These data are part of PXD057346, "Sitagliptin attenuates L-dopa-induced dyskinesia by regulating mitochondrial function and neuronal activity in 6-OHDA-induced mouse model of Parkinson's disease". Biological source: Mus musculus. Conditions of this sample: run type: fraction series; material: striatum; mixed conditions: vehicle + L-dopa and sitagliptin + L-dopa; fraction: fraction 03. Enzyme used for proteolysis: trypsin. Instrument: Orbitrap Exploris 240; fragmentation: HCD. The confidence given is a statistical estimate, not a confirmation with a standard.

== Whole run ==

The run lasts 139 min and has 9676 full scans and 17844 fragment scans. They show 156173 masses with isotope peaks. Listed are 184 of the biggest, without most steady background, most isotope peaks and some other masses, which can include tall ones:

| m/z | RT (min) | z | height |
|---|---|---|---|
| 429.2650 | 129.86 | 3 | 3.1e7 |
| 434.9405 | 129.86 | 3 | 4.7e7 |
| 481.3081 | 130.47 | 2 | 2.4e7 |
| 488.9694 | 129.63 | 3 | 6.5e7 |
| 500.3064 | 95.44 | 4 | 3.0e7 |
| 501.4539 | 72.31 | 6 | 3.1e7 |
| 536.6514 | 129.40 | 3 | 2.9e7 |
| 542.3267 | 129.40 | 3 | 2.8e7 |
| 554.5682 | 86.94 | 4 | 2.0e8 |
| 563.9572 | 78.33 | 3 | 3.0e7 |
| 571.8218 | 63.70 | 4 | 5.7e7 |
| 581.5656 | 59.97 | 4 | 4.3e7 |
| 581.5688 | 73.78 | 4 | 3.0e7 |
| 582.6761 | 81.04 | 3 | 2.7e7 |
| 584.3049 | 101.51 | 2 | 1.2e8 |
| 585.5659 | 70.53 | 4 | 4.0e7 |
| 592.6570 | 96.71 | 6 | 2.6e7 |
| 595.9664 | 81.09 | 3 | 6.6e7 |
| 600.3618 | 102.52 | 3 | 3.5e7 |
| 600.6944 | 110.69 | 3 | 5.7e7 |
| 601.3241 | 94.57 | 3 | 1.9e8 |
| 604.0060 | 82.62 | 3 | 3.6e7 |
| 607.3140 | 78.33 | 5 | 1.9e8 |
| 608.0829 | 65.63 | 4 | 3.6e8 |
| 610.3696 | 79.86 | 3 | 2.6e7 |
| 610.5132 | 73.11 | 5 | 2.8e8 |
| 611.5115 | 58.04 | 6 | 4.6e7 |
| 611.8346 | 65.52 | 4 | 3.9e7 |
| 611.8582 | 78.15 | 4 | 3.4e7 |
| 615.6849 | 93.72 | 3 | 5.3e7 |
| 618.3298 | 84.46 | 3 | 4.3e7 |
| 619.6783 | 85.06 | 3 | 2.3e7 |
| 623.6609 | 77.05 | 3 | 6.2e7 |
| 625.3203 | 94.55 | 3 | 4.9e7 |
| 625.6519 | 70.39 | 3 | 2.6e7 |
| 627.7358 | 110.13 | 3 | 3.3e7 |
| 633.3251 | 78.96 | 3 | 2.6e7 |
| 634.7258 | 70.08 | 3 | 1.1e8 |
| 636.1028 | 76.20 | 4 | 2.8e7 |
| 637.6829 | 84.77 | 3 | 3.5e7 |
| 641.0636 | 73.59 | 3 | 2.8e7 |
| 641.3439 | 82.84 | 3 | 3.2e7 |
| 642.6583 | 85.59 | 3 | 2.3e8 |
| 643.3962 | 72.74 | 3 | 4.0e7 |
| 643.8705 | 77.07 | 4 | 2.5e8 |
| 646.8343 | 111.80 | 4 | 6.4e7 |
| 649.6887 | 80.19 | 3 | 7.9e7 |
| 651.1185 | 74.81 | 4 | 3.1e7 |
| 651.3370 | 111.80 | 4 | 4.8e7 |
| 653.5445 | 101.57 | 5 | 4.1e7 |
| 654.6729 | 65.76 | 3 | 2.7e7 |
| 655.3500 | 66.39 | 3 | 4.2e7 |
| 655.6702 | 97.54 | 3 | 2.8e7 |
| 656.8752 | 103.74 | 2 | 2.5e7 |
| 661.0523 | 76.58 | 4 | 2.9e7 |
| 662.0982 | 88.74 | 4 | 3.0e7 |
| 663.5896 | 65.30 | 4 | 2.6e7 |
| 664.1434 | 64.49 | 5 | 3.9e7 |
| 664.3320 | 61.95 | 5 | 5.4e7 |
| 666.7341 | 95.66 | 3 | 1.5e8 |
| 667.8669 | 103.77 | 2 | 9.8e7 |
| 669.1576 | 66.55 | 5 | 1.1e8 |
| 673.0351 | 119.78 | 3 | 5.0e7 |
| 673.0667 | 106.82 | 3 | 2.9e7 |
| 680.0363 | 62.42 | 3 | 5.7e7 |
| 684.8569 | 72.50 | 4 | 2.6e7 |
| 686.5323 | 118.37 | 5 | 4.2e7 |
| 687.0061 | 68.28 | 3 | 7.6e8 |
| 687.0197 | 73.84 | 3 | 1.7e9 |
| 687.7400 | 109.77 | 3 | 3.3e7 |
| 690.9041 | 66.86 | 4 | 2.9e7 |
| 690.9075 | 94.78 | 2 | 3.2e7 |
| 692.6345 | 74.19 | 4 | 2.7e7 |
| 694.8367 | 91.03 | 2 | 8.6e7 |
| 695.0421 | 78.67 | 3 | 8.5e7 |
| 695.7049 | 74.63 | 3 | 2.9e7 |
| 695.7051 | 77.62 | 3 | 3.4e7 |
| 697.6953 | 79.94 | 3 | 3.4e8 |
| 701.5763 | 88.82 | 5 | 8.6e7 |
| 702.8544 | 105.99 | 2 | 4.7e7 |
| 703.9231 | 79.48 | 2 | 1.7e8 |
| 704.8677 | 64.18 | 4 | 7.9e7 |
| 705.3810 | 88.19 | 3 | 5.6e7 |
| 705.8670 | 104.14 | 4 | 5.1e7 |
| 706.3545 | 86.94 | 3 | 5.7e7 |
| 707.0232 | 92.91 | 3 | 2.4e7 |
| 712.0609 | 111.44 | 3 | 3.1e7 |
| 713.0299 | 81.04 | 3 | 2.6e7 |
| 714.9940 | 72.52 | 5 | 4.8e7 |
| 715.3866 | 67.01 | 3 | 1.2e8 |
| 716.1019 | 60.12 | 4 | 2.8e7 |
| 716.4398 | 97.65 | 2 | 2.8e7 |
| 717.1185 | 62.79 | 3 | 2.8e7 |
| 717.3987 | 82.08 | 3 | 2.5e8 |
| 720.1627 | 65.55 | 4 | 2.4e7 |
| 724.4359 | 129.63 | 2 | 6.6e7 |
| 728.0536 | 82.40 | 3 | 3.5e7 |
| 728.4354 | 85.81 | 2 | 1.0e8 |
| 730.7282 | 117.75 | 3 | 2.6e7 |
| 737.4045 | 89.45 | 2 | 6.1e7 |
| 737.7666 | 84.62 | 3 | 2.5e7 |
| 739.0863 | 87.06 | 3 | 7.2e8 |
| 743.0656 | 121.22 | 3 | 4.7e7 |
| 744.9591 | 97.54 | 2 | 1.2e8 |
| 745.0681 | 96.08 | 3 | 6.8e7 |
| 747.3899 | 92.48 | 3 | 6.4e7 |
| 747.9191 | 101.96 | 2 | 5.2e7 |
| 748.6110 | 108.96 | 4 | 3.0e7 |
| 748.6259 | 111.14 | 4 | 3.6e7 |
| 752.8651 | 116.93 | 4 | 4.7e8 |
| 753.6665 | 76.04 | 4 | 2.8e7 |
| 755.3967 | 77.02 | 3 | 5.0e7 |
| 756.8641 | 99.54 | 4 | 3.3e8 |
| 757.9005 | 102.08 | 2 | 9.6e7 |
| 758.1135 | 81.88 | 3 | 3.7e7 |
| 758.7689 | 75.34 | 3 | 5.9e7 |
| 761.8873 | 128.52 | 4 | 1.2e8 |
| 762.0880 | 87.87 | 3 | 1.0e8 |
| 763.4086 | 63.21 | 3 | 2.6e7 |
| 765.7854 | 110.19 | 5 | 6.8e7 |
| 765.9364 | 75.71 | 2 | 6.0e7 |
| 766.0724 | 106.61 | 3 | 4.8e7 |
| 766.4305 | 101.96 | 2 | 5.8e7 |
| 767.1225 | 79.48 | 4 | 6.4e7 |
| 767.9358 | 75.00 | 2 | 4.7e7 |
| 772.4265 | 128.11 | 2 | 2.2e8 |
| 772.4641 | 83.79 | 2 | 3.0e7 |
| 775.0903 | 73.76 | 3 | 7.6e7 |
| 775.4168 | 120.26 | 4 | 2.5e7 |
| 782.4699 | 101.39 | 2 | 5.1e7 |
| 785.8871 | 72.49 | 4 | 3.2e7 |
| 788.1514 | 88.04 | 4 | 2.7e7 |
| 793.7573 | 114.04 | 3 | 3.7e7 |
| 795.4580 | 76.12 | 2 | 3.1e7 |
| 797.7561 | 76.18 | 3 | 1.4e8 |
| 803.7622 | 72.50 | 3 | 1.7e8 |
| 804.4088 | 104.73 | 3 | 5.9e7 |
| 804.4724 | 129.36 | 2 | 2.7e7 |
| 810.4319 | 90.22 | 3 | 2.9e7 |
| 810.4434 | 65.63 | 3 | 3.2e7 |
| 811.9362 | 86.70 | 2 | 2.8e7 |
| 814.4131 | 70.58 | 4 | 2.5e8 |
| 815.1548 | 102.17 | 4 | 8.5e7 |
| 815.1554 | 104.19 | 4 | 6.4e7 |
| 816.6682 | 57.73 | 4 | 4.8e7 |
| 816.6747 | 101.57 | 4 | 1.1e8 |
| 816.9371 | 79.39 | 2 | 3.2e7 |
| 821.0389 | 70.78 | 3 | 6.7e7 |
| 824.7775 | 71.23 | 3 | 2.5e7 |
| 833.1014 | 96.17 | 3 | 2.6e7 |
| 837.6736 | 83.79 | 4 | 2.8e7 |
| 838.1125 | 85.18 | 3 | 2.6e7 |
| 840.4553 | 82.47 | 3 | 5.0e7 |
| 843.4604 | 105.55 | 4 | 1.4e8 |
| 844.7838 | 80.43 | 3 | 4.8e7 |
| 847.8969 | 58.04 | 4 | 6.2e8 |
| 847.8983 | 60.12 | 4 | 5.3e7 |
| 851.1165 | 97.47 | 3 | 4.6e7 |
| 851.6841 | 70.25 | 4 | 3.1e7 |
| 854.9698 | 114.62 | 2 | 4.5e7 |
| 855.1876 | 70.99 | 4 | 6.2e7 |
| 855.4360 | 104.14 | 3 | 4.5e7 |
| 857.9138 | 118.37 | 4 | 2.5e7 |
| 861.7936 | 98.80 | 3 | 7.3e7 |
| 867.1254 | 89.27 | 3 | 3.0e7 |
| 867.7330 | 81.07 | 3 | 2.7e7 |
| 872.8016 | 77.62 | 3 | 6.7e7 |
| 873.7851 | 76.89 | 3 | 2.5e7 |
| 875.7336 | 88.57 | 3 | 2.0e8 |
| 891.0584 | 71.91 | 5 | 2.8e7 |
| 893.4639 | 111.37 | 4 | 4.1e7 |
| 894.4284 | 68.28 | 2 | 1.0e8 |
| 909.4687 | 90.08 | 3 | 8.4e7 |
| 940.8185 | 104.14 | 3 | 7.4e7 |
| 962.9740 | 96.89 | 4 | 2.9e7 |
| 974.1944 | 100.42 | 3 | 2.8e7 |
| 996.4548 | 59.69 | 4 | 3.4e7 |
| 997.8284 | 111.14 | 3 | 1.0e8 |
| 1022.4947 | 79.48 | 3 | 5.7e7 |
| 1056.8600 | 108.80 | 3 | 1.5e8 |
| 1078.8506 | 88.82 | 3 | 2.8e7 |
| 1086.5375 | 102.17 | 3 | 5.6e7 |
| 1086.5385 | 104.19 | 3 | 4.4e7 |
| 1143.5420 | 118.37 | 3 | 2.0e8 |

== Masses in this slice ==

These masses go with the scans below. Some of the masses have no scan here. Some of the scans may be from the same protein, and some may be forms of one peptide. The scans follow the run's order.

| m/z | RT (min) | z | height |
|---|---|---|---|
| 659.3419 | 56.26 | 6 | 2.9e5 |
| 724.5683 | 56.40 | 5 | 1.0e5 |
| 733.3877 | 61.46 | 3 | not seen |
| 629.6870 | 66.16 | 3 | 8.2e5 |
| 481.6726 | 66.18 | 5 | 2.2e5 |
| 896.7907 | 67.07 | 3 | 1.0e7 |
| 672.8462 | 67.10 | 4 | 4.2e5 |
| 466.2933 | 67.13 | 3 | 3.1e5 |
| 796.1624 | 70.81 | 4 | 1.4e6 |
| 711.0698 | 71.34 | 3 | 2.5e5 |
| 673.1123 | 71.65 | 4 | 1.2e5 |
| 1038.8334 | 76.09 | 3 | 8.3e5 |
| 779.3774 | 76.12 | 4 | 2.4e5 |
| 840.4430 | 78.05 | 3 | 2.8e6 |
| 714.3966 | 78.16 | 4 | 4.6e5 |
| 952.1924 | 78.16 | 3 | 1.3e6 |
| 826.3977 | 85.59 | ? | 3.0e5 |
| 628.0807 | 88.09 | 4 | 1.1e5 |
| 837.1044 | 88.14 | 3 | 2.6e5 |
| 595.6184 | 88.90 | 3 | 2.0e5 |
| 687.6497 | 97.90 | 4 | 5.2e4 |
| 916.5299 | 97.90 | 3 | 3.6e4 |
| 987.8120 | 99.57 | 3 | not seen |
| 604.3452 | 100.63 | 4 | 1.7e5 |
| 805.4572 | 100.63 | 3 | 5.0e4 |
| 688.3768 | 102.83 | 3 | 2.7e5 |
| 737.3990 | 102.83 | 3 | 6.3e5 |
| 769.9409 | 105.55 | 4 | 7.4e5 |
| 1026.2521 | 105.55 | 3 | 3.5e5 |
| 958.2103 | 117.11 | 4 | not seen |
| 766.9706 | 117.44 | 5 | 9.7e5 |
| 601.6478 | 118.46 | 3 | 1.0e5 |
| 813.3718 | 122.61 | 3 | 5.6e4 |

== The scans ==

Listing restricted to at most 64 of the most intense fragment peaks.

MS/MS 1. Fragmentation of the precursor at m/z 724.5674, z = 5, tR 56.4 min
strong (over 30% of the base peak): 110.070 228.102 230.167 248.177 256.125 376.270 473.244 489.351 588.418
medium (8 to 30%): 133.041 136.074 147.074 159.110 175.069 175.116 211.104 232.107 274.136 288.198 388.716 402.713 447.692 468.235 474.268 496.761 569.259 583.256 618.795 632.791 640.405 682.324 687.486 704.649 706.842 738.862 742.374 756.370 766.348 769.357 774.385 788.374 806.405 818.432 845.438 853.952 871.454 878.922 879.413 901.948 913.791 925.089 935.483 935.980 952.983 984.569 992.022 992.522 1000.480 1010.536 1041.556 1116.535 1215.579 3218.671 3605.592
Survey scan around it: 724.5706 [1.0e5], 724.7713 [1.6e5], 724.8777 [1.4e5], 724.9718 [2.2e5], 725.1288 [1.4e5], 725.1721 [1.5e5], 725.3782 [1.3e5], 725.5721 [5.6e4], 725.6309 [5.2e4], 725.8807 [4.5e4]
Putative peptide: (+229.16)-SSVVDDMVHSNHVLYAPGERPDHC(+57.02)VVIK(+229.16) - probable
From: Inositol-3-phosphate synthase 1 (Isyna1, Q9JHU9)
Interpreted peaks:
ion	m/z
H immonium	110.070
C(cam) immonium	133.041
Y immonium	136.074
intact tag	230.167
y1	376.270
y2	489.351
y3	588.418
y4	687.486
b12 2+	769.357
y12 2+	818.432
y13-NH3 2+	845.438
y13 2+	853.952
y14 2+	935.483
y14 2+ 13C	935.980
y6	984.569
y15 2+	992.022
y15 2+ 13C	992.522
y16 2+	1041.556

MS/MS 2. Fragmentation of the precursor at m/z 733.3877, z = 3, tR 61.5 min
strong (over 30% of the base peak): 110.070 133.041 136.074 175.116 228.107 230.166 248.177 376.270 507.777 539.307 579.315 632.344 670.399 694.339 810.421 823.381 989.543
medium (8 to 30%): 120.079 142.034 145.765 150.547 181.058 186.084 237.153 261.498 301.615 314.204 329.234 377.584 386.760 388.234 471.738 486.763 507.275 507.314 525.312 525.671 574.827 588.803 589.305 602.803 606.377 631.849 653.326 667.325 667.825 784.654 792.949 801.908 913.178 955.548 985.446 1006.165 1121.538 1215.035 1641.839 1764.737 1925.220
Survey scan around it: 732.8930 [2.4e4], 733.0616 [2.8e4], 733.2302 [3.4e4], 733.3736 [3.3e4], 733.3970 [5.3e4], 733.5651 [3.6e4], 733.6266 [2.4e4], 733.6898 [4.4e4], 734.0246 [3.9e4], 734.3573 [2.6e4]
Putative peptide: (+229.16)-SRLTIYNANIEDAGIYR - confident
From: Neural cell adhesion molecule 2 (Ncam2, O35136)
Interpreted peaks:
ion	m/z
Y immonium	136.074
y1	175.116
intact tag	230.166
b2 2+	237.153
b7 2+	539.307
b8 2+	574.827
y5	579.315
b9 2+	631.849
b4-NH3	670.399
y6	694.339
b12-NH3 2+	801.908
b12 2+	810.421
y7	823.381
y10	1121.538

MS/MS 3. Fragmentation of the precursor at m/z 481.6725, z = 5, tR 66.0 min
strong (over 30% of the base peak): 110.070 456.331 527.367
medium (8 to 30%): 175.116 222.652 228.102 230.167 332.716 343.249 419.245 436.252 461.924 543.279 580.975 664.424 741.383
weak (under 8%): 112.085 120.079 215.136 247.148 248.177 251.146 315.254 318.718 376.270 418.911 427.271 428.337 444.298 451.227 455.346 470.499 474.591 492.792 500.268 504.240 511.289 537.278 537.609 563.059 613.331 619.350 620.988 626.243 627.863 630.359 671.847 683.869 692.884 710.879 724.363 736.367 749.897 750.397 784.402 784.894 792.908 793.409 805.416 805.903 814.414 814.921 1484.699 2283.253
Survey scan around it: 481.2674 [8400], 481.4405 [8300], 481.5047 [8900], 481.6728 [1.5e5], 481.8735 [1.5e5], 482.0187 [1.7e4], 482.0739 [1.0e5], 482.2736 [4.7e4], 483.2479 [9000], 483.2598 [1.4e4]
Putative peptide: (+229.16)-ILAHLEDENRILQGELRR - confident
From: Dystrophin-related protein 2 (Drp2, Q05AA6)
Interpreted peaks:
ion	m/z
H immonium	110.070
R-NH3 immonium	112.085
y1	175.116
y3 2+	222.652
intact tag	230.167
internal HL	251.146
a1	315.254
b4 2+	332.716
b1	343.249
y10 3+	418.911
y10 3+ 13C	419.245
y3-NH3	427.271
a2	428.337
y7 2+	436.252
y3	444.298
b2	456.331
y11 3+	461.924
y8 2+	492.792
y12 3+	500.268
b7 2+	511.289
b3	527.367
y13 3+	543.279
y14 3+	580.975
y5-NH3	613.331
y10-NH3 2+	619.350
y10 2+	627.863
y5	630.359
b4	664.424
y11-NH3 2+	683.869
b10 2+	710.879
y12-NH3 2+	741.383
y12 2+	749.897
y12 2+ 13C	750.397
y13-H2O 2+	805.416
y13-NH3 2+	805.903
y13 2+	814.414
y13 2+ 13C	814.921

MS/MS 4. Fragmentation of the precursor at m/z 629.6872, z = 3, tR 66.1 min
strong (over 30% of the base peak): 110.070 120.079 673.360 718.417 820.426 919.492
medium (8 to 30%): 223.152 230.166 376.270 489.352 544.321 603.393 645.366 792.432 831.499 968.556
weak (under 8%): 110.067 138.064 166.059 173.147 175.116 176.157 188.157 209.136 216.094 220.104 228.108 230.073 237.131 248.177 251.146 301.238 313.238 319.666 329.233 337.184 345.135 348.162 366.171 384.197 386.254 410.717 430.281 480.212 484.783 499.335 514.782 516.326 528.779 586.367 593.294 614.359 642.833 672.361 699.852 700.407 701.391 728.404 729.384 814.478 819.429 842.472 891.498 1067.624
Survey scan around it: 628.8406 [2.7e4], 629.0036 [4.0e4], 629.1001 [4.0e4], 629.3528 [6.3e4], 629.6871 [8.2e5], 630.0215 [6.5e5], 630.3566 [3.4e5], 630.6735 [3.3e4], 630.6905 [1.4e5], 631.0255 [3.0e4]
Putative peptide: (+229.16)-VTNEFVHIN(+0.98)NLK(+229.16) - confident
From: Serine/threonine-protein phosphatase 6 catalytic subunit (Ppp6c, Q9CQR6)
Interpreted peaks:
ion	m/z
H immonium	110.070
F immonium	120.079
internal VH-CO	209.136
internal TN	216.094
internal HI-CO	223.152
internal N(+0.98)N	230.073
intact tag	230.166
internal VH	237.131
internal HI	251.146
a1	301.238
b1	329.233
internal TNE	345.135
internal HIN(+0.98)	366.171
y1	376.270
internal FVH	384.197
b2	430.281
internal HIN(+0.98)N	480.212
y6 2+	484.783
y2	489.352
a3	516.326
b7 2+	528.779
b3	544.321
y3-NH3	586.367
y3	603.393
b9 2+	642.833
a4	645.366
b4	673.360
b10 2+	699.852
y4-H2O	700.407
y4-NH3	701.391
y4	718.417
y10 2+	729.384
a5	792.432
y5-NH3	814.478
b5	820.426
y5	831.499
a6	891.498
b6	919.492
y6	968.556
y7	1067.624

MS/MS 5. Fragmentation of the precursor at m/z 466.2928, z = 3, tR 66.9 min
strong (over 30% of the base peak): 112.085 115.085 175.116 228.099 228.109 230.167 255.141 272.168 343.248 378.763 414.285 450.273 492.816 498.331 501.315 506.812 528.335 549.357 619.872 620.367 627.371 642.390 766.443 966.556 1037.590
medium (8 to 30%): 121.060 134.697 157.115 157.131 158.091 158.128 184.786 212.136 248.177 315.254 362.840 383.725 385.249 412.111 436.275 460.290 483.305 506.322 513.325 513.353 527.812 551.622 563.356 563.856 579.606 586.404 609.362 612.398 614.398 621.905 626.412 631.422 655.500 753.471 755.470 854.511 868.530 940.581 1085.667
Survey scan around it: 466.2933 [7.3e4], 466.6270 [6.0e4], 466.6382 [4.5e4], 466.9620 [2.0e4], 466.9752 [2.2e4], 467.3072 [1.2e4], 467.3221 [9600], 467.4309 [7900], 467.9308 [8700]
Putative peptide: (+229.16)-IASIRELIPR - confident
From: VPS35 endosomal protein-sorting factor-like (Vps35l, Q8BWQ6)
Interpreted peaks:
ion	m/z
R-NH3 immonium	112.085
y1-NH3	158.091
y1	175.116
intact tag	230.167
y2-NH3	255.141
y2	272.168
a1	315.254
b1	343.248
y6-NH3 2+	383.725
y3	385.249
b2	414.285
b6 2+	450.273
precursor-H2O 3+	460.290
b3-H2O	483.305
y4	498.331
b3	501.315
b7 2+	506.812
y9 2+	527.812
b8 2+	563.356
b8 2+ 13C	563.856
a4	586.404
y5-H2O	609.362
b4	614.398
y5	627.371
b5-NH3	753.471
y6-NH3	766.443
y8-NH3	966.556
y9-NH3	1037.590

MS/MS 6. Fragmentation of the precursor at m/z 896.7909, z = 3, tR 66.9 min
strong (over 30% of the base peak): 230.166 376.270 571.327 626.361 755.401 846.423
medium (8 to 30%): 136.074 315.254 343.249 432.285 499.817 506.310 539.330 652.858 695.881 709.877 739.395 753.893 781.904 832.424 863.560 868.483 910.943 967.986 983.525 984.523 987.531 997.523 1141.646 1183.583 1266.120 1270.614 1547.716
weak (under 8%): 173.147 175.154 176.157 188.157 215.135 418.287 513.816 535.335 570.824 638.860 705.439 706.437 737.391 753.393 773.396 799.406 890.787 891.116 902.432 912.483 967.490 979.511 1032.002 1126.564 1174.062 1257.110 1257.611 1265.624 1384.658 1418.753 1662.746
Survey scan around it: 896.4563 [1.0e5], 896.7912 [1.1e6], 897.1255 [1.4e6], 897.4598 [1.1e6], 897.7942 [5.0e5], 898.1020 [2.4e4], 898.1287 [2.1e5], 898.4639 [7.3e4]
Putative peptide: (+229.16)-LYK(+229.16)YDYNSGEELESYK(+229.16) - confident
From: Serine-threonine kinase receptor-associated protein (Strap, Q9Z1Z2)
Interpreted peaks:
ion	m/z
Y immonium	136.074
intact tag	230.166
a1	315.254
b1	343.249
y1	376.270
b3 2+	432.285
b2	506.310
b4 2+	513.816
y2	539.330
b5 2+	571.327
y3	626.361
b6 2+	652.858
b7 2+	709.877
y4-H2O	737.391
b8 2+	753.393
b8 2+ 13C	753.893
y4	755.401
b9-NH3 2+	773.396
b9 2+	781.904
internal YK(+229.16)YD	799.406
b10 2+	846.423
b3	863.560
y5	868.483
precursor-H2O 3+	890.787
precursor-NH3 3+	891.116
b11-NH3 2+	902.432
b11 2+	910.943
b12 2+	967.490
b12 2+ 13C	967.986
y6-H2O	979.511
y6	997.523
b13 2+	1032.002
y7	1126.564
b5	1141.646
y8	1183.583
y9	1270.614
y10	1384.658
b7	1418.753
y11	1547.716
y12	1662.746

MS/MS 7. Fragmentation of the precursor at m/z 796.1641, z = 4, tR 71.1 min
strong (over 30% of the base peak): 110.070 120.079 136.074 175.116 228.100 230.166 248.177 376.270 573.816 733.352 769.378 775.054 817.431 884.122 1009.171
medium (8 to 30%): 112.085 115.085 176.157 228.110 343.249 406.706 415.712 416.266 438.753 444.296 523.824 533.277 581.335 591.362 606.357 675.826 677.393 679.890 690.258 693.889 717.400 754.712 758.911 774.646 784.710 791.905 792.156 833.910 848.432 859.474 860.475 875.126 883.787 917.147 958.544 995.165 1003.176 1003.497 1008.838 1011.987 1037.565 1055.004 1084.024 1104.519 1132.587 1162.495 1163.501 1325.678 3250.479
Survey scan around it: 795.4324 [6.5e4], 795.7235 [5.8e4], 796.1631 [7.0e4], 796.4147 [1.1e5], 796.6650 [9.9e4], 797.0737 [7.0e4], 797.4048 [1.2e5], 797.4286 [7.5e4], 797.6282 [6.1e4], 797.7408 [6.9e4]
Putative peptide: (+229.16)-LTFREVVSPQEFK(+229.16)QGEDAEVVC(+57.02)R - confident
From: Neural cell adhesion molecule 2 (Ncam2, O35136)
Interpreted peaks:
ion	m/z
R-NH3 immonium	112.085
F immonium	120.079
y1	175.116
intact tag	230.166
b1	343.249
b5 2+	438.753
b2	444.296
y4	533.277
b8 2+	581.335
b3	591.362
b10 2+	693.889
y6	733.352
y18 3+	769.378
precursor-NH3 4+	791.905
precursor-NH3 4+ 13C	792.156
y12 2+	833.910
b5-NH3	859.474
b19 3+	883.787
b19 3+ 13C	884.122
b6-NH3	958.544
b22 3+	1003.176
y10	1162.495
y10 13C	1163.501

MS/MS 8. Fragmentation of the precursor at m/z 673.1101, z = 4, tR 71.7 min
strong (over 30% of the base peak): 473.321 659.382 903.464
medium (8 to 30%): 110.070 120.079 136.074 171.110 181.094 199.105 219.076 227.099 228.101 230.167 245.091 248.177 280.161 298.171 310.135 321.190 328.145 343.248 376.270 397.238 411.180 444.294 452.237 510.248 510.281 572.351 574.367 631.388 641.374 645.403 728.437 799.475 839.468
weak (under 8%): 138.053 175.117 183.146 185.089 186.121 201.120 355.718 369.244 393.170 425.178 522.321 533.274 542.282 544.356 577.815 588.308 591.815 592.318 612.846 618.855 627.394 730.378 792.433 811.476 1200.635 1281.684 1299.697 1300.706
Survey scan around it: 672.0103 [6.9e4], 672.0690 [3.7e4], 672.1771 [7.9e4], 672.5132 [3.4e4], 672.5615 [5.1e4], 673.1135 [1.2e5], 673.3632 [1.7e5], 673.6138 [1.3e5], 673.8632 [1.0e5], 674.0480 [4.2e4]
Putative peptide: (+229.16)-LTQSPM(+15.99)PTVVPETTVAM(+15.99)ATPK(+229.16) - confident
From: tRNA-dihydrouridine(47) synthase [NAD(P)(+)]-like (Dus3l, Q91XI1)
Interpreted peaks:
ion	m/z
internal VA	171.110
internal PT-H2O	181.094
internal SP	185.089
internal PT	199.105
internal TV	201.120
internal AM(+15.99)	219.076
internal PE	227.099
intact tag	230.167
internal PM(+15.99)	245.091
internal PTV-H2O	280.161
internal PTV	298.171
internal PET-H2O	310.135
internal PET	328.145
b1	343.248
y1	376.270
internal PTVV	397.238
b2	444.294
y2	473.321
a3	544.356
b3	572.351
y3	574.367
y4-H2O	627.394
a4	631.388
b4-H2O	641.374
y4	645.403
b4	659.382
y5-CH4SO	728.437
y5	792.433
y6-CH4SO	799.475
b6-CH4SO	839.468
b6	903.464
b9	1200.635
b10-H2O	1281.684
b10	1299.697
b10 13C	1300.706

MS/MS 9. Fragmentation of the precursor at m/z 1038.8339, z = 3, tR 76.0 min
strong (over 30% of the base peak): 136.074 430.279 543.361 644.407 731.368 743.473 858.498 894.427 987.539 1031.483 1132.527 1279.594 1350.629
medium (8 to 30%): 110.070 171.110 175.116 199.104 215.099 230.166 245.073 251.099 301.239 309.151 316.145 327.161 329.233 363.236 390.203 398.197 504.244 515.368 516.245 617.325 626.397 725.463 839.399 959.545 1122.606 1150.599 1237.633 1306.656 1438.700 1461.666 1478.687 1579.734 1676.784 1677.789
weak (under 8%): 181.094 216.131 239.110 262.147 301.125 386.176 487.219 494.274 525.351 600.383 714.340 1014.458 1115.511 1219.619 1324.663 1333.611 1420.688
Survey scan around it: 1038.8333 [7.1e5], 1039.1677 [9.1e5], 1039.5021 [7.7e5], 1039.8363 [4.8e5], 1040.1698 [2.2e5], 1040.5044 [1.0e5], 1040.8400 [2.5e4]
Putative peptide: (+229.16)-VTITVDEYSSNPTQAFTHYNINQSR - confident
From: Metallophosphoesterase MPPED2 (Mpped2, Q9CZJ0)
Interpreted peaks:
ion	m/z
H immonium	110.070
Y immonium	136.074
internal PT-CO	171.110
y1	175.116
internal PT-H2O	181.094
internal PT	199.104
internal VD	215.099
intact tag	230.166
internal TH	239.110
internal DE	245.073
internal YS	251.099
y2	262.147
internal HY	301.125
a1	301.239
internal PTQ-H2O	309.151
internal TVD	316.145
internal PTQ	327.161
b1	329.233
internal FTH	386.176
y3	390.203
internal PTQA	398.197
b2	430.279
y4-NH3	487.219
y4	504.244
a3	515.368
y8 2+	516.245
b3-H2O	525.351
b3	543.361
y5	617.325
b4-H2O	626.397
b4	644.407
y6-NH3	714.340
b5-H2O	725.463
y6	731.368
b5	743.473
b6	858.498
y7	894.427
a7	959.545
b7	987.539
y8-NH3	1014.458
y8	1031.483
y9-NH3	1115.511
a8	1122.606
y9	1132.527
b8	1150.599
b9-H2O	1219.619
b9	1237.633
y10	1279.594
b10-H2O	1306.656
b10	1324.663
y11-NH3	1333.611
y11	1350.629
b11-H2O	1420.688
b11	1438.700
y12-NH3	1461.666
y12	1478.687
y13	1579.734
y14	1676.784
y14 13C	1677.789

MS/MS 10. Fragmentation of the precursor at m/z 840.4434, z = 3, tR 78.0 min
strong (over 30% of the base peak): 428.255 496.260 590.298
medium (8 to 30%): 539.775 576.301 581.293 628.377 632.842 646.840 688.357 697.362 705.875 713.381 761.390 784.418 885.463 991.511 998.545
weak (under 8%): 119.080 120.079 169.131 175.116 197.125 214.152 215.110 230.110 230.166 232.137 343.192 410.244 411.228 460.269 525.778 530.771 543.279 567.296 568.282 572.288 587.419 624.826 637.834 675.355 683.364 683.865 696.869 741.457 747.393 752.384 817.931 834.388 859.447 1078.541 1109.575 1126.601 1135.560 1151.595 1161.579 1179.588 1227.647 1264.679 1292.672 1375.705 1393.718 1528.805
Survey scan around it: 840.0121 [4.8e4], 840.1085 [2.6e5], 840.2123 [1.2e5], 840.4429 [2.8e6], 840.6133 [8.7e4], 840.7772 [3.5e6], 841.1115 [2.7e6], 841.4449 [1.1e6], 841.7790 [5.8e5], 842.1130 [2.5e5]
Putative peptide: unidentified

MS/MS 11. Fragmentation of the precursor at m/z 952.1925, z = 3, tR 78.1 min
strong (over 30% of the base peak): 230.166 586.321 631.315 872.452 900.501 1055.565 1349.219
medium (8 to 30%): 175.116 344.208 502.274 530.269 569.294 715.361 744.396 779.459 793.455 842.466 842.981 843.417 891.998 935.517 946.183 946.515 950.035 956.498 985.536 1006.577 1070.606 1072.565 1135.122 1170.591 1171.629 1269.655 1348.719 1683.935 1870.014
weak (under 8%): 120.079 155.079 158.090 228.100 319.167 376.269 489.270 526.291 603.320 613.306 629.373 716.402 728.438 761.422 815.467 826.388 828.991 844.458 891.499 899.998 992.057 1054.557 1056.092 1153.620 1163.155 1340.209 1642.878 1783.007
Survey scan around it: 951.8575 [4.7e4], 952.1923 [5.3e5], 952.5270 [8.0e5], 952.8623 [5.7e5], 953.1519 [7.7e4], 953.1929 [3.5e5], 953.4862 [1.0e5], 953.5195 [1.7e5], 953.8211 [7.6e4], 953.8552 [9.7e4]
Putative peptide: (+229.16)-NGETLQISVGK(+229.16)VDVIQEPGLSGR - confident
From: Thioredoxin-related transmembrane protein 4 (Tmx4, Q8C0L0)
Interpreted peaks:
ion	m/z
internal PG	155.079
y1-NH3	158.090
y1	175.116
intact tag	230.166
y3	319.167
b1	344.208
y5	489.270
a3	502.274
b3	530.269
y6-NH3	569.294
y6	586.321
a4	603.320
b4-H2O	613.306
internal GK(+229.16)VD	629.373
b4	631.315
y7	715.361
a5	716.402
b5	744.396
b11 2+	793.455
y8-NH3	826.388
y14 2+	842.466
y8	843.417
a6	844.458
b6	872.452
b13-H2O 2+	891.499
y15 2+	891.998
b13 2+	900.501
y16 2+	935.517
precursor-H2O 3+	946.183
precursor-NH3 3+	946.515
b14 2+	950.035
y9	956.498
b7	985.536
y17 2+	992.057
b15 2+	1006.577
b8-H2O	1054.557
y10	1055.565
y18 2+	1056.092
b16 2+	1070.606
b8	1072.565
b17 2+	1135.122
b9-H2O	1153.620
y20 2+	1163.155
y11	1170.591
b9	1171.629
y12	1269.655
y14	1683.935
y15	1783.007
y16	1870.014

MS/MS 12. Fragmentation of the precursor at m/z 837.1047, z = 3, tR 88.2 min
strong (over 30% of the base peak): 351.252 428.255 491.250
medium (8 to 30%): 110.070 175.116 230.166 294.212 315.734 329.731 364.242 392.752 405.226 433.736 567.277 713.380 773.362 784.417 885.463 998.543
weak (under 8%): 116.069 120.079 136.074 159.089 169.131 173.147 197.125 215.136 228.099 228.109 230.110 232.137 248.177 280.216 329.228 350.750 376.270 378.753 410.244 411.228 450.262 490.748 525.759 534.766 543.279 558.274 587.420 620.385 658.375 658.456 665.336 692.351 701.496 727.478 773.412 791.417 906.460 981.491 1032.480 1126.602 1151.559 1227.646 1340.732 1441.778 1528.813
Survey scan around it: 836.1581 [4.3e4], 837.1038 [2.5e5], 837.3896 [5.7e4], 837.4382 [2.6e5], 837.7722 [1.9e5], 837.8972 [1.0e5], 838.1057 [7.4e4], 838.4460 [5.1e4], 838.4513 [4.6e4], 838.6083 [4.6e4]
Putative peptide: (+229.16)-K(+229.16)AC(+47.98)GDSTLTQITAGLDPVGR - probable
From: Guanine nucleotide-binding protein G(I)/G(S)/G(T) subunit beta-2 (Gnb2, P62880)
Interpreted peaks:
ion	m/z
internal PV-CO	169.131
y1	175.116
internal PV	197.125
internal TL	215.136
internal TQ	230.110
intact tag	230.166
y2	232.137
b1 2+	294.212
b2 2+	329.731
b3 2+	405.226
y4-H2O	410.244
y4-NH3	411.228
y4	428.255
b4 2+	433.736
b5 2+	491.250
b6-H2O 2+	525.759
b6 2+	534.766
y5	543.279
b1	587.420
b2	658.456
b9 2+	692.351
y7	713.380
y8	784.417
y9	885.463
b5	981.491
y10	998.543
y11	1126.602
b7-H2O	1151.559
y12	1227.646
y13	1340.732
y14	1441.778
y15	1528.813

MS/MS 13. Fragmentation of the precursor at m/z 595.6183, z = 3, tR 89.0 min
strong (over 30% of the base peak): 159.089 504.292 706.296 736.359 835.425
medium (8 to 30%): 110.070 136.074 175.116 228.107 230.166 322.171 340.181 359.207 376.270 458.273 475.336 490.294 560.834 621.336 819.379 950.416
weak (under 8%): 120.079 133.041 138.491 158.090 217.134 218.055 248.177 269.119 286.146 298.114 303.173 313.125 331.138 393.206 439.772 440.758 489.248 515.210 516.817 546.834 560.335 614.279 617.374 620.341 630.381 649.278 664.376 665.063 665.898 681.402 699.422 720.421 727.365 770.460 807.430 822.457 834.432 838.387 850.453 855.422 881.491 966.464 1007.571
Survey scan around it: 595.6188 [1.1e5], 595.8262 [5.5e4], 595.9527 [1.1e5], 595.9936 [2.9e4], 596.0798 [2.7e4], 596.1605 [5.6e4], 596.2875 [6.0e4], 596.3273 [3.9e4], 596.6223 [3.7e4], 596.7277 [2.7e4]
Putative peptide: (+229.16)-EVYDVMLGC(+57.02)WQR - confident
From: NT-3 growth factor receptor (Ntrk3, Q6VNS1)
Interpreted peaks:
ion	m/z
C(cam) immonium	133.041
Y immonium	136.074
y1-NH3	158.090
W immonium	159.089
y1	175.116
internal GC(+57.02)	218.055
intact tag	230.166
y2-NH3	286.146
y2	303.173
internal LGC(+57.02)	331.138
b1	359.207
b2	458.273
y3	489.248
b3	621.336
y4	649.278
y5	706.296
b4	736.359
a5	807.430
y6	819.379
b5	835.425
y7	950.416
b6	966.464

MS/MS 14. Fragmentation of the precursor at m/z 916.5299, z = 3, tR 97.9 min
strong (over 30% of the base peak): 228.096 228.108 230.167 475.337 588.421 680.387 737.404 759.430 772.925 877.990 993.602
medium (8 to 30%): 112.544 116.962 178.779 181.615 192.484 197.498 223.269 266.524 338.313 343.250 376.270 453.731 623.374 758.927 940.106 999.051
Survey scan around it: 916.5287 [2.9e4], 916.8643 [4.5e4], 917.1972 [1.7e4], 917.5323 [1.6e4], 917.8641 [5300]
Putative peptide: (+229.16)-ISITK(+229.16)QDDGGAPILEYIVK(+229.16) - probable
From: Neural cell adhesion molecule 2 (Ncam2, O35136)
Interpreted peaks:
ion	m/z
intact tag	230.167
b1	343.250
y1	376.270
y2	475.337
y3	588.421
b8 2+	680.387
b10 2+	737.404
b11 2+	772.925
b13 2+	877.990
y6	993.602
b15 2+	999.051

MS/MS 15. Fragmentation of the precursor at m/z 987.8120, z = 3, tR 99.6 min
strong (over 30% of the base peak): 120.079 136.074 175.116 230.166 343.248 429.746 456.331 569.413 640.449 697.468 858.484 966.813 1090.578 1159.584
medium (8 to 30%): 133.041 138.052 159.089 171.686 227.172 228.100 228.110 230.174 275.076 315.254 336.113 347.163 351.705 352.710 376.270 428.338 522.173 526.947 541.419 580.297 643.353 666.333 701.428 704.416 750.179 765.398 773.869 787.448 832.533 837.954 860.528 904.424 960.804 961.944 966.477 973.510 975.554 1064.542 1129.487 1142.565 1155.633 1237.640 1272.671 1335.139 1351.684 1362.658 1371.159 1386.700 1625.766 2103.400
Putative peptide: (+229.16)-LLLAGYDDFNC(+57.02)NIWDAM(+15.99)K(+229.16)GDR - confident
From: Guanine nucleotide-binding protein G(I)/G(S)/G(T) subunit beta-2 (Gnb2, P62880)
Interpreted peaks:
ion	m/z
F immonium	120.079
C(cam) immonium	133.041
Y immonium	136.074
W immonium	159.089
y1	175.116
internal LL	227.172
intact tag	230.166
internal NC(+57.02)	275.076
a1	315.254
internal GYD	336.113
b1	343.248
y3	347.163
y4 2+	352.710
a2	428.338
b2	456.331
a3	541.419
b3	569.413
b4	640.449
b5	697.468
y4	704.416
y5-CH4SO	787.448
a6	832.533
y6-CH4SO	858.484
b6	860.528
precursor-CH4SO 3+	966.477
precursor-CH4SO 3+ 13C	966.813
y7-CH4SO	973.510
b7	975.554
b8	1090.578
y8-CH4SO	1159.584
b9	1237.640
y9-CH4SO	1272.671
b10	1351.684
y10-CH4SO	1386.700
b12	1625.766

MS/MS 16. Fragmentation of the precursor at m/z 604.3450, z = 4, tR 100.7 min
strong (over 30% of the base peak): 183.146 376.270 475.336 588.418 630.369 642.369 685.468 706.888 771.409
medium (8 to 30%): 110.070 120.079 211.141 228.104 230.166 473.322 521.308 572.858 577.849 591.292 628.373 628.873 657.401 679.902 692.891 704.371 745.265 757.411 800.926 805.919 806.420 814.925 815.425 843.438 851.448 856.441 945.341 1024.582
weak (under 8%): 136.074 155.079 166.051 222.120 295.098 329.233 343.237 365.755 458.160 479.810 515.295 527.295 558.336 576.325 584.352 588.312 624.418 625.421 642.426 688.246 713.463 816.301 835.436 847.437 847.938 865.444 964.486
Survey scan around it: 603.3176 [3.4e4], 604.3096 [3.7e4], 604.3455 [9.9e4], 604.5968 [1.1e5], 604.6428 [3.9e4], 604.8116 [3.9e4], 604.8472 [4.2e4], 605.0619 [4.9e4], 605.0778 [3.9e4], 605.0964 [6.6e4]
Putative peptide: (+229.16)-LSQVLRDLEEESTPIVK(+229.16) - confident
From: Endoplasmic reticulum transmembrane helix translocase (Atp13a1, Q9EPE9)
Interpreted peaks:
ion	m/z
internal PI-CO	183.146
internal PI	211.141
intact tag	230.166
y4 2+	343.237
y1	376.270
y2	475.336
b7 2+	521.308
b3	558.336
b8 2+	577.849
y3	588.418
b9 2+	642.369
b4	657.401
y4	685.468
b10 2+	706.888
b11 2+	771.409
b12-H2O 2+	805.919
b12-H2O 2+ 13C	806.420
b12 2+	814.925
b12 2+ 13C	815.425
b13-H2O 2+	856.441
b13 2+	865.444
b7-NH3	1024.582

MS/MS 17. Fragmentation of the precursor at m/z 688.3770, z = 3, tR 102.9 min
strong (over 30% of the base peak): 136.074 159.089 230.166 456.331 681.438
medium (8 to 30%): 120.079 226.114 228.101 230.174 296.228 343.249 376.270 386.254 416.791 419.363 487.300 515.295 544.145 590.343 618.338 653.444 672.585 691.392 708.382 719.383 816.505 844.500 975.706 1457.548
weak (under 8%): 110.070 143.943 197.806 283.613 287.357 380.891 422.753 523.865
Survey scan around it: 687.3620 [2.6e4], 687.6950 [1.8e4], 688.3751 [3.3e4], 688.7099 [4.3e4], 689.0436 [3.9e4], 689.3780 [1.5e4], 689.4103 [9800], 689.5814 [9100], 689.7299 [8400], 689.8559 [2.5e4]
Putative peptide: (+229.16)-ILPQYLSNWTME(-18.01)K(+229.16) - likely; else (+229.16)-ILPQYLSNWT(-18.01)MEK(+229.16) - unlikely
Same sequence; the site is what is uncertain.
From: Apoptosis-inducing factor 1, mitochondrial (Aifm1, Q9Z0X1)
Interpreted peaks (best match):
ion	m/z
Y immonium	136.074
W immonium	159.089
internal PQ	226.114
intact tag	230.166
b1	343.249
y1	376.270
b2	456.331
y2	487.300
y3	618.338
a4	653.444
b4	681.438
y4	719.383
a5	816.505
b5	844.500

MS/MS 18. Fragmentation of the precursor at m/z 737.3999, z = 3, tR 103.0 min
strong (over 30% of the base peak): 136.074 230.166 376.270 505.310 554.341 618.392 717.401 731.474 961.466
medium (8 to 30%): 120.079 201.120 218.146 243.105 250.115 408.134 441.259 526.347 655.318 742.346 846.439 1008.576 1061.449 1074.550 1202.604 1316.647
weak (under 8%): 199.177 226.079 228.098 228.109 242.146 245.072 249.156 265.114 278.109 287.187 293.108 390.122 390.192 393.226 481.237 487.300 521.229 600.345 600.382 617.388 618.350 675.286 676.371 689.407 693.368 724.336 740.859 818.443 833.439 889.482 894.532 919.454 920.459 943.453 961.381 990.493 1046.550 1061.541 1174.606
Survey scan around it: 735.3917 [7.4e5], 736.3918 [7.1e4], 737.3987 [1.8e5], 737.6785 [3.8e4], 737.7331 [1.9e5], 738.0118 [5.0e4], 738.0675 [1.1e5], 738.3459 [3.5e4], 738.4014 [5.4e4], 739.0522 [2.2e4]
Putative peptide: (+229.16)-GPGIYEDLQNYILEK(+229.16) - confident
From: Thioredoxin-related transmembrane protein 4 (Tmx4, Q8C0L0)
Interpreted peaks:
ion	m/z
Y immonium	136.074
intact tag	230.166
internal LQ	242.146
internal QN	243.105
internal ED	245.072
internal NY-CO	250.115
internal YE-CO	265.114
internal NY	278.109
b1	287.187
internal YE	293.108
y1	376.270
internal YED-H2O	390.122
internal YED	408.134
b3	441.259
y2-H2O	487.300
y2	505.310
a4	526.347
b4	554.341
y3-H2O	600.382
y3	618.392
internal PGIYED	675.286
a5	689.407
b5	717.401
y4	731.474
a6	818.443
b6	846.439
y5	894.532
b7-H2O	943.453
b7	961.466
y6	1008.576
a8	1046.550
b8	1074.550
a9	1174.606
b9	1202.604
b10	1316.647

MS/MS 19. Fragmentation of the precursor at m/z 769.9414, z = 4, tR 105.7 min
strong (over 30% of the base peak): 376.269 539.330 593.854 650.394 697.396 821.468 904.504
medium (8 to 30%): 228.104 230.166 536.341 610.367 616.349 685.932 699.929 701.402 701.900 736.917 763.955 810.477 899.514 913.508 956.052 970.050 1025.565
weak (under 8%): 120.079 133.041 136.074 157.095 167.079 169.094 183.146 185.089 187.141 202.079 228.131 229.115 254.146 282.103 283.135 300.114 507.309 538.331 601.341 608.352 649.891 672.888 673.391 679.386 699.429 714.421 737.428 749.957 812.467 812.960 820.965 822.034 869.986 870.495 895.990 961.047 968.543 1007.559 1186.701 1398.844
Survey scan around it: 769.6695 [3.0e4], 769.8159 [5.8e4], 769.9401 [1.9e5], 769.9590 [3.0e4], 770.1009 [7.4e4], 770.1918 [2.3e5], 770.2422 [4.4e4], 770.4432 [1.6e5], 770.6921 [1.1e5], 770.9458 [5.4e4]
Putative peptide: (+229.16)-SGINLK(+229.16)DLVQDPSLLGGTISAYK(+229.16) - confident
From: Gephyrin (Gphn, Q8BUV3)
Interpreted peaks:
ion	m/z
Y immonium	136.074
internal PS-CO	157.095
internal PS-H2O	167.079
internal PS	185.089
internal IN	228.131
internal DL	229.115
intact tag	230.166
internal DPS-H2O	282.103
internal DPS	300.114
y1	376.269
b6 2+	536.341
y2	539.330
b7 2+	593.854
b4	601.341
y3	610.367
b8 2+	650.394
y4-H2O	679.386
y4	697.396
b9 2+	699.929
b5	714.421
b10 2+	763.955
y5	810.477
b11-H2O 2+	812.467
b11-NH3 2+	812.960
b11 2+	821.468
b12 2+	869.986
b12 2+ 13C	870.495
b13-H2O 2+	904.504
b13 2+	913.508
b14-H2O 2+	961.047
y7	968.543
b14 2+	970.050
y8-H2O	1007.559
y8	1025.565
b7	1186.701
b9	1398.844

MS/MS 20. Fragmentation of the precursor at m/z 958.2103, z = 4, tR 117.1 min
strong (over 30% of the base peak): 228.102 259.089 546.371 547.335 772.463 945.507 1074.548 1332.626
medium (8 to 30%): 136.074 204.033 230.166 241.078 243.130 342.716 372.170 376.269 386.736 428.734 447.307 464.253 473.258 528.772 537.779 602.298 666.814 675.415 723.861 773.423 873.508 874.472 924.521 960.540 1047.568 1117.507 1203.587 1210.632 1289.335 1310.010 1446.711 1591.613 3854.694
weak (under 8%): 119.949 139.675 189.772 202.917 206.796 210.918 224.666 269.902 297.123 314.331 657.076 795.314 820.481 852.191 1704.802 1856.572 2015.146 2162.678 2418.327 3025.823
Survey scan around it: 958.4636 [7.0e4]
Putative peptide: (+229.16)-IGFPETAEEELEEIASENSDSIYSSTPEVK(+229.16)A - probable
From: Serine-threonine kinase receptor-associated protein (Strap, Q9Z1Z2)
Interpreted peaks:
ion	m/z
Y immonium	136.074
intact tag	230.166
internal EE-H2O	241.078
internal EL	243.130
internal EE	259.089
internal EEL	372.170
y5 2+	386.736
y2	447.307
y3	546.371
b3	547.335
y4	675.415
y5	772.463
b5	773.423
y6	873.508
b6	874.472
b7	945.507
y7	960.540
y8	1047.568
b8	1074.548
b9	1203.587
y9	1210.632
b10	1332.626

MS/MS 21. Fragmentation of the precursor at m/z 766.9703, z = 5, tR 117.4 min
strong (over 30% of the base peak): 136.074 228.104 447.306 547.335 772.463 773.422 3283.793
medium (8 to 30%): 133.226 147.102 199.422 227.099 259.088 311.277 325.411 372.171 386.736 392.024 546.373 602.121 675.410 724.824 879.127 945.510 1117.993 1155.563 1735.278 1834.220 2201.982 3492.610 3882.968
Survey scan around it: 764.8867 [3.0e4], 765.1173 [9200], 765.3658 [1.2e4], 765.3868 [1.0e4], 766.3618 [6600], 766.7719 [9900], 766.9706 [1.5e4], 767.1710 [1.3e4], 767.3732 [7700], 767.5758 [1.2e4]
Putative peptide: (+229.16)-IGFPETAEEELEEIASENSDSIYSSTPEVK(+229.16)A at M+1 - possible; else (+229.16)-IGFPETAEEELEEIASEN(+0.98)SDSIYSSTPEVK(+229.16)A - unlikely
The 1 Da shift has two readings: isotope or deamidation.
From: Serine-threonine kinase receptor-associated protein (Strap, Q9Z1Z2), if the peptide is right
Interpreted peaks (best match):
ion	m/z
Y immonium	136.074
internal EEL	372.171
y5 2+	386.736
y2	447.306
y3	546.373
b3	547.335
y4	675.410
y5	772.463
b5	773.422
b7	945.510
y30-H2O 2+	1735.278

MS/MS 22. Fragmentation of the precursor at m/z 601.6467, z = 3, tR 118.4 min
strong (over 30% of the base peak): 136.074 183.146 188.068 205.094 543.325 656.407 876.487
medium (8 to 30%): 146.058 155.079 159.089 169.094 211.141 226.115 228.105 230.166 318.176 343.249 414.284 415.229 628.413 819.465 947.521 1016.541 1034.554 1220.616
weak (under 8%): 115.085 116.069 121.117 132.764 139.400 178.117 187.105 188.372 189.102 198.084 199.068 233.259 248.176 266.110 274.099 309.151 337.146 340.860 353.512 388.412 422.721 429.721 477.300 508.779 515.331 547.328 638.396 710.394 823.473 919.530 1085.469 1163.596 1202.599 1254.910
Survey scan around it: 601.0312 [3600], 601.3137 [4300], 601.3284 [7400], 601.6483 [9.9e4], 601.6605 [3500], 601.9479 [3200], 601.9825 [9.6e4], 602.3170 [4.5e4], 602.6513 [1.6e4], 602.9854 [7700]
Putative peptide: (+229.16)-LAELYGASEGPAPLW - confident
From: Cadherin-20 (Cdh20, Q9Z0M3)
Interpreted peaks:
ion	m/z
Y immonium	136.074
internal GP	155.079
W immonium	159.089
internal PA	169.094
internal PL-CO	183.146
y1	205.094
internal PL	211.141
internal GPA	226.115
intact tag	230.166
internal SEG	274.099
y2	318.176
b1	343.249
b2	414.284
y3	415.229
a3	515.331
b3	543.325
a4	628.413
b4-H2O	638.396
b4	656.407
b5	819.465
b6	876.487
a7	919.530
b7	947.521
b8-H2O	1016.541
b8	1034.554
b9	1163.596
b10-H2O	1202.599
b10	1220.616

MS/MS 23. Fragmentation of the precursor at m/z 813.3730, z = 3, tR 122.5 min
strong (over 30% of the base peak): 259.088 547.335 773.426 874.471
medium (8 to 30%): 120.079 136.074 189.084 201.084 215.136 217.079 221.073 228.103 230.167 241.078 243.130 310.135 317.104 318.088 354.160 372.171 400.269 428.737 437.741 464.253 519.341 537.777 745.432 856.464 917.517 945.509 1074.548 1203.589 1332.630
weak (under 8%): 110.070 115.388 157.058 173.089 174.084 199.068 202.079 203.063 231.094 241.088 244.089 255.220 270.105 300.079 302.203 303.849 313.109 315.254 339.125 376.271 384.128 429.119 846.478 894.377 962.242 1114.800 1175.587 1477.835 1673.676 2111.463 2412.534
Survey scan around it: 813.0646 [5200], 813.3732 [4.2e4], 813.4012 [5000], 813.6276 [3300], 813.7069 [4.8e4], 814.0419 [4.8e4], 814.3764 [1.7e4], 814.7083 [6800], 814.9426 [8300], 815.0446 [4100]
Relative to scan 20, the neutral mass is about 1391.71 Da lighter. Recurring here: scan 20's b3, b5, b6, b7, b8, b9 and b10.
Putative peptide: (+229.16)-IGFPETAEEELEEIASENSD - probable
From: Serine-threonine kinase receptor-associated protein (Strap, Q9Z1Z2)
Interpreted peaks:
ion	m/z
F immonium	120.079
internal TA	173.089
internal NS-CO	174.084
internal SE-CO	189.084
internal SE-H2O	199.068
internal AE	201.084
internal NS	202.079
y2-H2O	203.063
internal EL-CO	215.136
internal SE	217.079
y2	221.073
intact tag	230.167
internal ET	231.094
internal EE-H2O	241.078
internal EL	243.130
internal EN	244.089
internal EE	259.088
a1	315.254
y3-H2O	317.104
y3-NH3	318.088
internal EEL-H2O	354.160
internal EEL	372.171
b2	400.269
a3	519.341
b3	547.335
a5	745.432
b5	773.426
a6	846.478
b6-H2O	856.464
b6	874.471
a7	917.517
b7	945.509
b8	1074.548
b9	1203.589
b10	1332.630

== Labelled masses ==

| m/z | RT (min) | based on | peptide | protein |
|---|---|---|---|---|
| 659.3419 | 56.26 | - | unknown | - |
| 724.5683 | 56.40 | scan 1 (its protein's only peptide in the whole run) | (+229.16)-SSVVDDMVHSNHVLYAPGERPDHC(+57.02)VVIK(+229.16) | Isyna1 (rests on one peptide) |
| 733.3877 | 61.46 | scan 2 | (+229.16)-SRLTIYNANIEDAGIYR | Ncam2 |
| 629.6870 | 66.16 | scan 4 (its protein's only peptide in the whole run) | (+229.16)-VTNEFVHIN(+0.98)NLK(+229.16) | Ppp6c (rests on one peptide) |
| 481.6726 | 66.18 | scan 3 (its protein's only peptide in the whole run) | (+229.16)-ILAHLEDENRILQGELRR | Drp2 (rests on one peptide) |
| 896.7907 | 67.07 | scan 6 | (+229.16)-LYK(+229.16)YDYNSGEELESYK(+229.16) | Strap |
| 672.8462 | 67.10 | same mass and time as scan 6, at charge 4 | (+229.16)-LYK(+229.16)YDYNSGEELESYK(+229.16) | Strap |
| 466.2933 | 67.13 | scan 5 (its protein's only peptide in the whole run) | (+229.16)-IASIRELIPR | Vps35l (rests on one peptide) |
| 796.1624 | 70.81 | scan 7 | (+229.16)-LTFREVVSPQEFK(+229.16)QGEDAEVVC(+57.02)R | Ncam2 |
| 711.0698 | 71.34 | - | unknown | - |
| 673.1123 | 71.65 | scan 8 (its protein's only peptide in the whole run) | (+229.16)-LTQSPM(+15.99)PTVVPETTVAM(+15.99)ATPK(+229.16) | Dus3l (rests on one peptide) |
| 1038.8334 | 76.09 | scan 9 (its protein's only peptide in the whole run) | (+229.16)-VTITVDEYSSNPTQAFTHYNINQSR | Mpped2 (rests on one peptide) |
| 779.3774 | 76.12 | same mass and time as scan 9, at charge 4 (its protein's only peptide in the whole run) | (+229.16)-VTITVDEYSSNPTQAFTHYNINQSR | Mpped2 (rests on one peptide) |
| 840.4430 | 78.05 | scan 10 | unknown | - |
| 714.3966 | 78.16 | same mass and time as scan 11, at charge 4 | (+229.16)-NGETLQISVGK(+229.16)VDVIQEPGLSGR | Tmx4 |
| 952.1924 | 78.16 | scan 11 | (+229.16)-NGETLQISVGK(+229.16)VDVIQEPGLSGR | Tmx4 |
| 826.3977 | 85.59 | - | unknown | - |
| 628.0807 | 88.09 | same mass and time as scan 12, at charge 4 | (+229.16)-K(+229.16)AC(+47.98)GDSTLTQITAGLDPVGR | Gnb2 |
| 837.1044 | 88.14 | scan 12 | (+229.16)-K(+229.16)AC(+47.98)GDSTLTQITAGLDPVGR | Gnb2 |
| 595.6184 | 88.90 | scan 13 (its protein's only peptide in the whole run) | (+229.16)-EVYDVMLGC(+57.02)WQR | Ntrk3 (rests on one peptide) |
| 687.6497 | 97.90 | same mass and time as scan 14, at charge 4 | (+229.16)-ISITK(+229.16)QDDGGAPILEYIVK(+229.16) | Ncam2 |
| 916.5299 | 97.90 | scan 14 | (+229.16)-ISITK(+229.16)QDDGGAPILEYIVK(+229.16) | Ncam2 |
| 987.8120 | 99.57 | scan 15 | (+229.16)-LLLAGYDDFNC(+57.02)NIWDAM(+15.99)K(+229.16)GDR | Gnb2 |
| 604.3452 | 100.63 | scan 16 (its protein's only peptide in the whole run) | (+229.16)-LSQVLRDLEEESTPIVK(+229.16) | Atp13a1 (rests on one peptide) |
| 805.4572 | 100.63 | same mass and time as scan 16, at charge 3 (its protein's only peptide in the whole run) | (+229.16)-LSQVLRDLEEESTPIVK(+229.16) | Atp13a1 (rests on one peptide) |
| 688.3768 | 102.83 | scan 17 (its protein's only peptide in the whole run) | (+229.16)-ILPQYLSNWTME(-18.01)K(+229.16) (site uncertain) | Aifm1 (rests on one peptide) |
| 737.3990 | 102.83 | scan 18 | (+229.16)-GPGIYEDLQNYILEK(+229.16) | Tmx4 |
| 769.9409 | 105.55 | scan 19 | (+229.16)-SGINLK(+229.16)DLVQDPSLLGGTISAYK(+229.16) | Gphn |
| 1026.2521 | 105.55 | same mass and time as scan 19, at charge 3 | (+229.16)-SGINLK(+229.16)DLVQDPSLLGGTISAYK(+229.16) | Gphn |
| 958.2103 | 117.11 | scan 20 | (+229.16)-IGFPETAEEELEEIASENSDSIYSSTPEVK(+229.16)A | Strap |
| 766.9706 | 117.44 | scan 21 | (+229.16)-IGFPETAEEELEEIASENSDSIYSSTPEVK(+229.16)A at M+1 (uncertain) | Strap, if the peptide is right |
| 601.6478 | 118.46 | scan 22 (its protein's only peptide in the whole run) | (+229.16)-LAELYGASEGPAPLW | Cdh20 (rests on one peptide) |
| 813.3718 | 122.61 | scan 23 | (+229.16)-IGFPETAEEELEEIASENSD | Strap |

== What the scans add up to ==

- Scans 2, 7 and 14: 3 peptides of Neural cell adhesion molecule 2 (Ncam2, O35136). These scans cover residues 76-92, 115-137 and 611-629 of its 837 residues.
- Scans 6, 20 and 23: 3 peptides of Serine-threonine kinase receptor-associated protein (Strap, Q9Z1Z2). These scans cover residues 247-262 and 320-350 of its 350 residues. Scan 21 may belong here too.
- Scans 11 and 18: 2 peptides of Thioredoxin-related transmembrane protein 4 (Tmx4, Q8C0L0). These scans cover residues 76-98 and 120-134 of its 335 residues.
- Scans 12 and 15: 2 peptides of Guanine nucleotide-binding protein G(I)/G(S)/G(T) subunit beta-2 (Gnb2, P62880). These scans cover residues 23-42 and 284-304 of its 340 residues.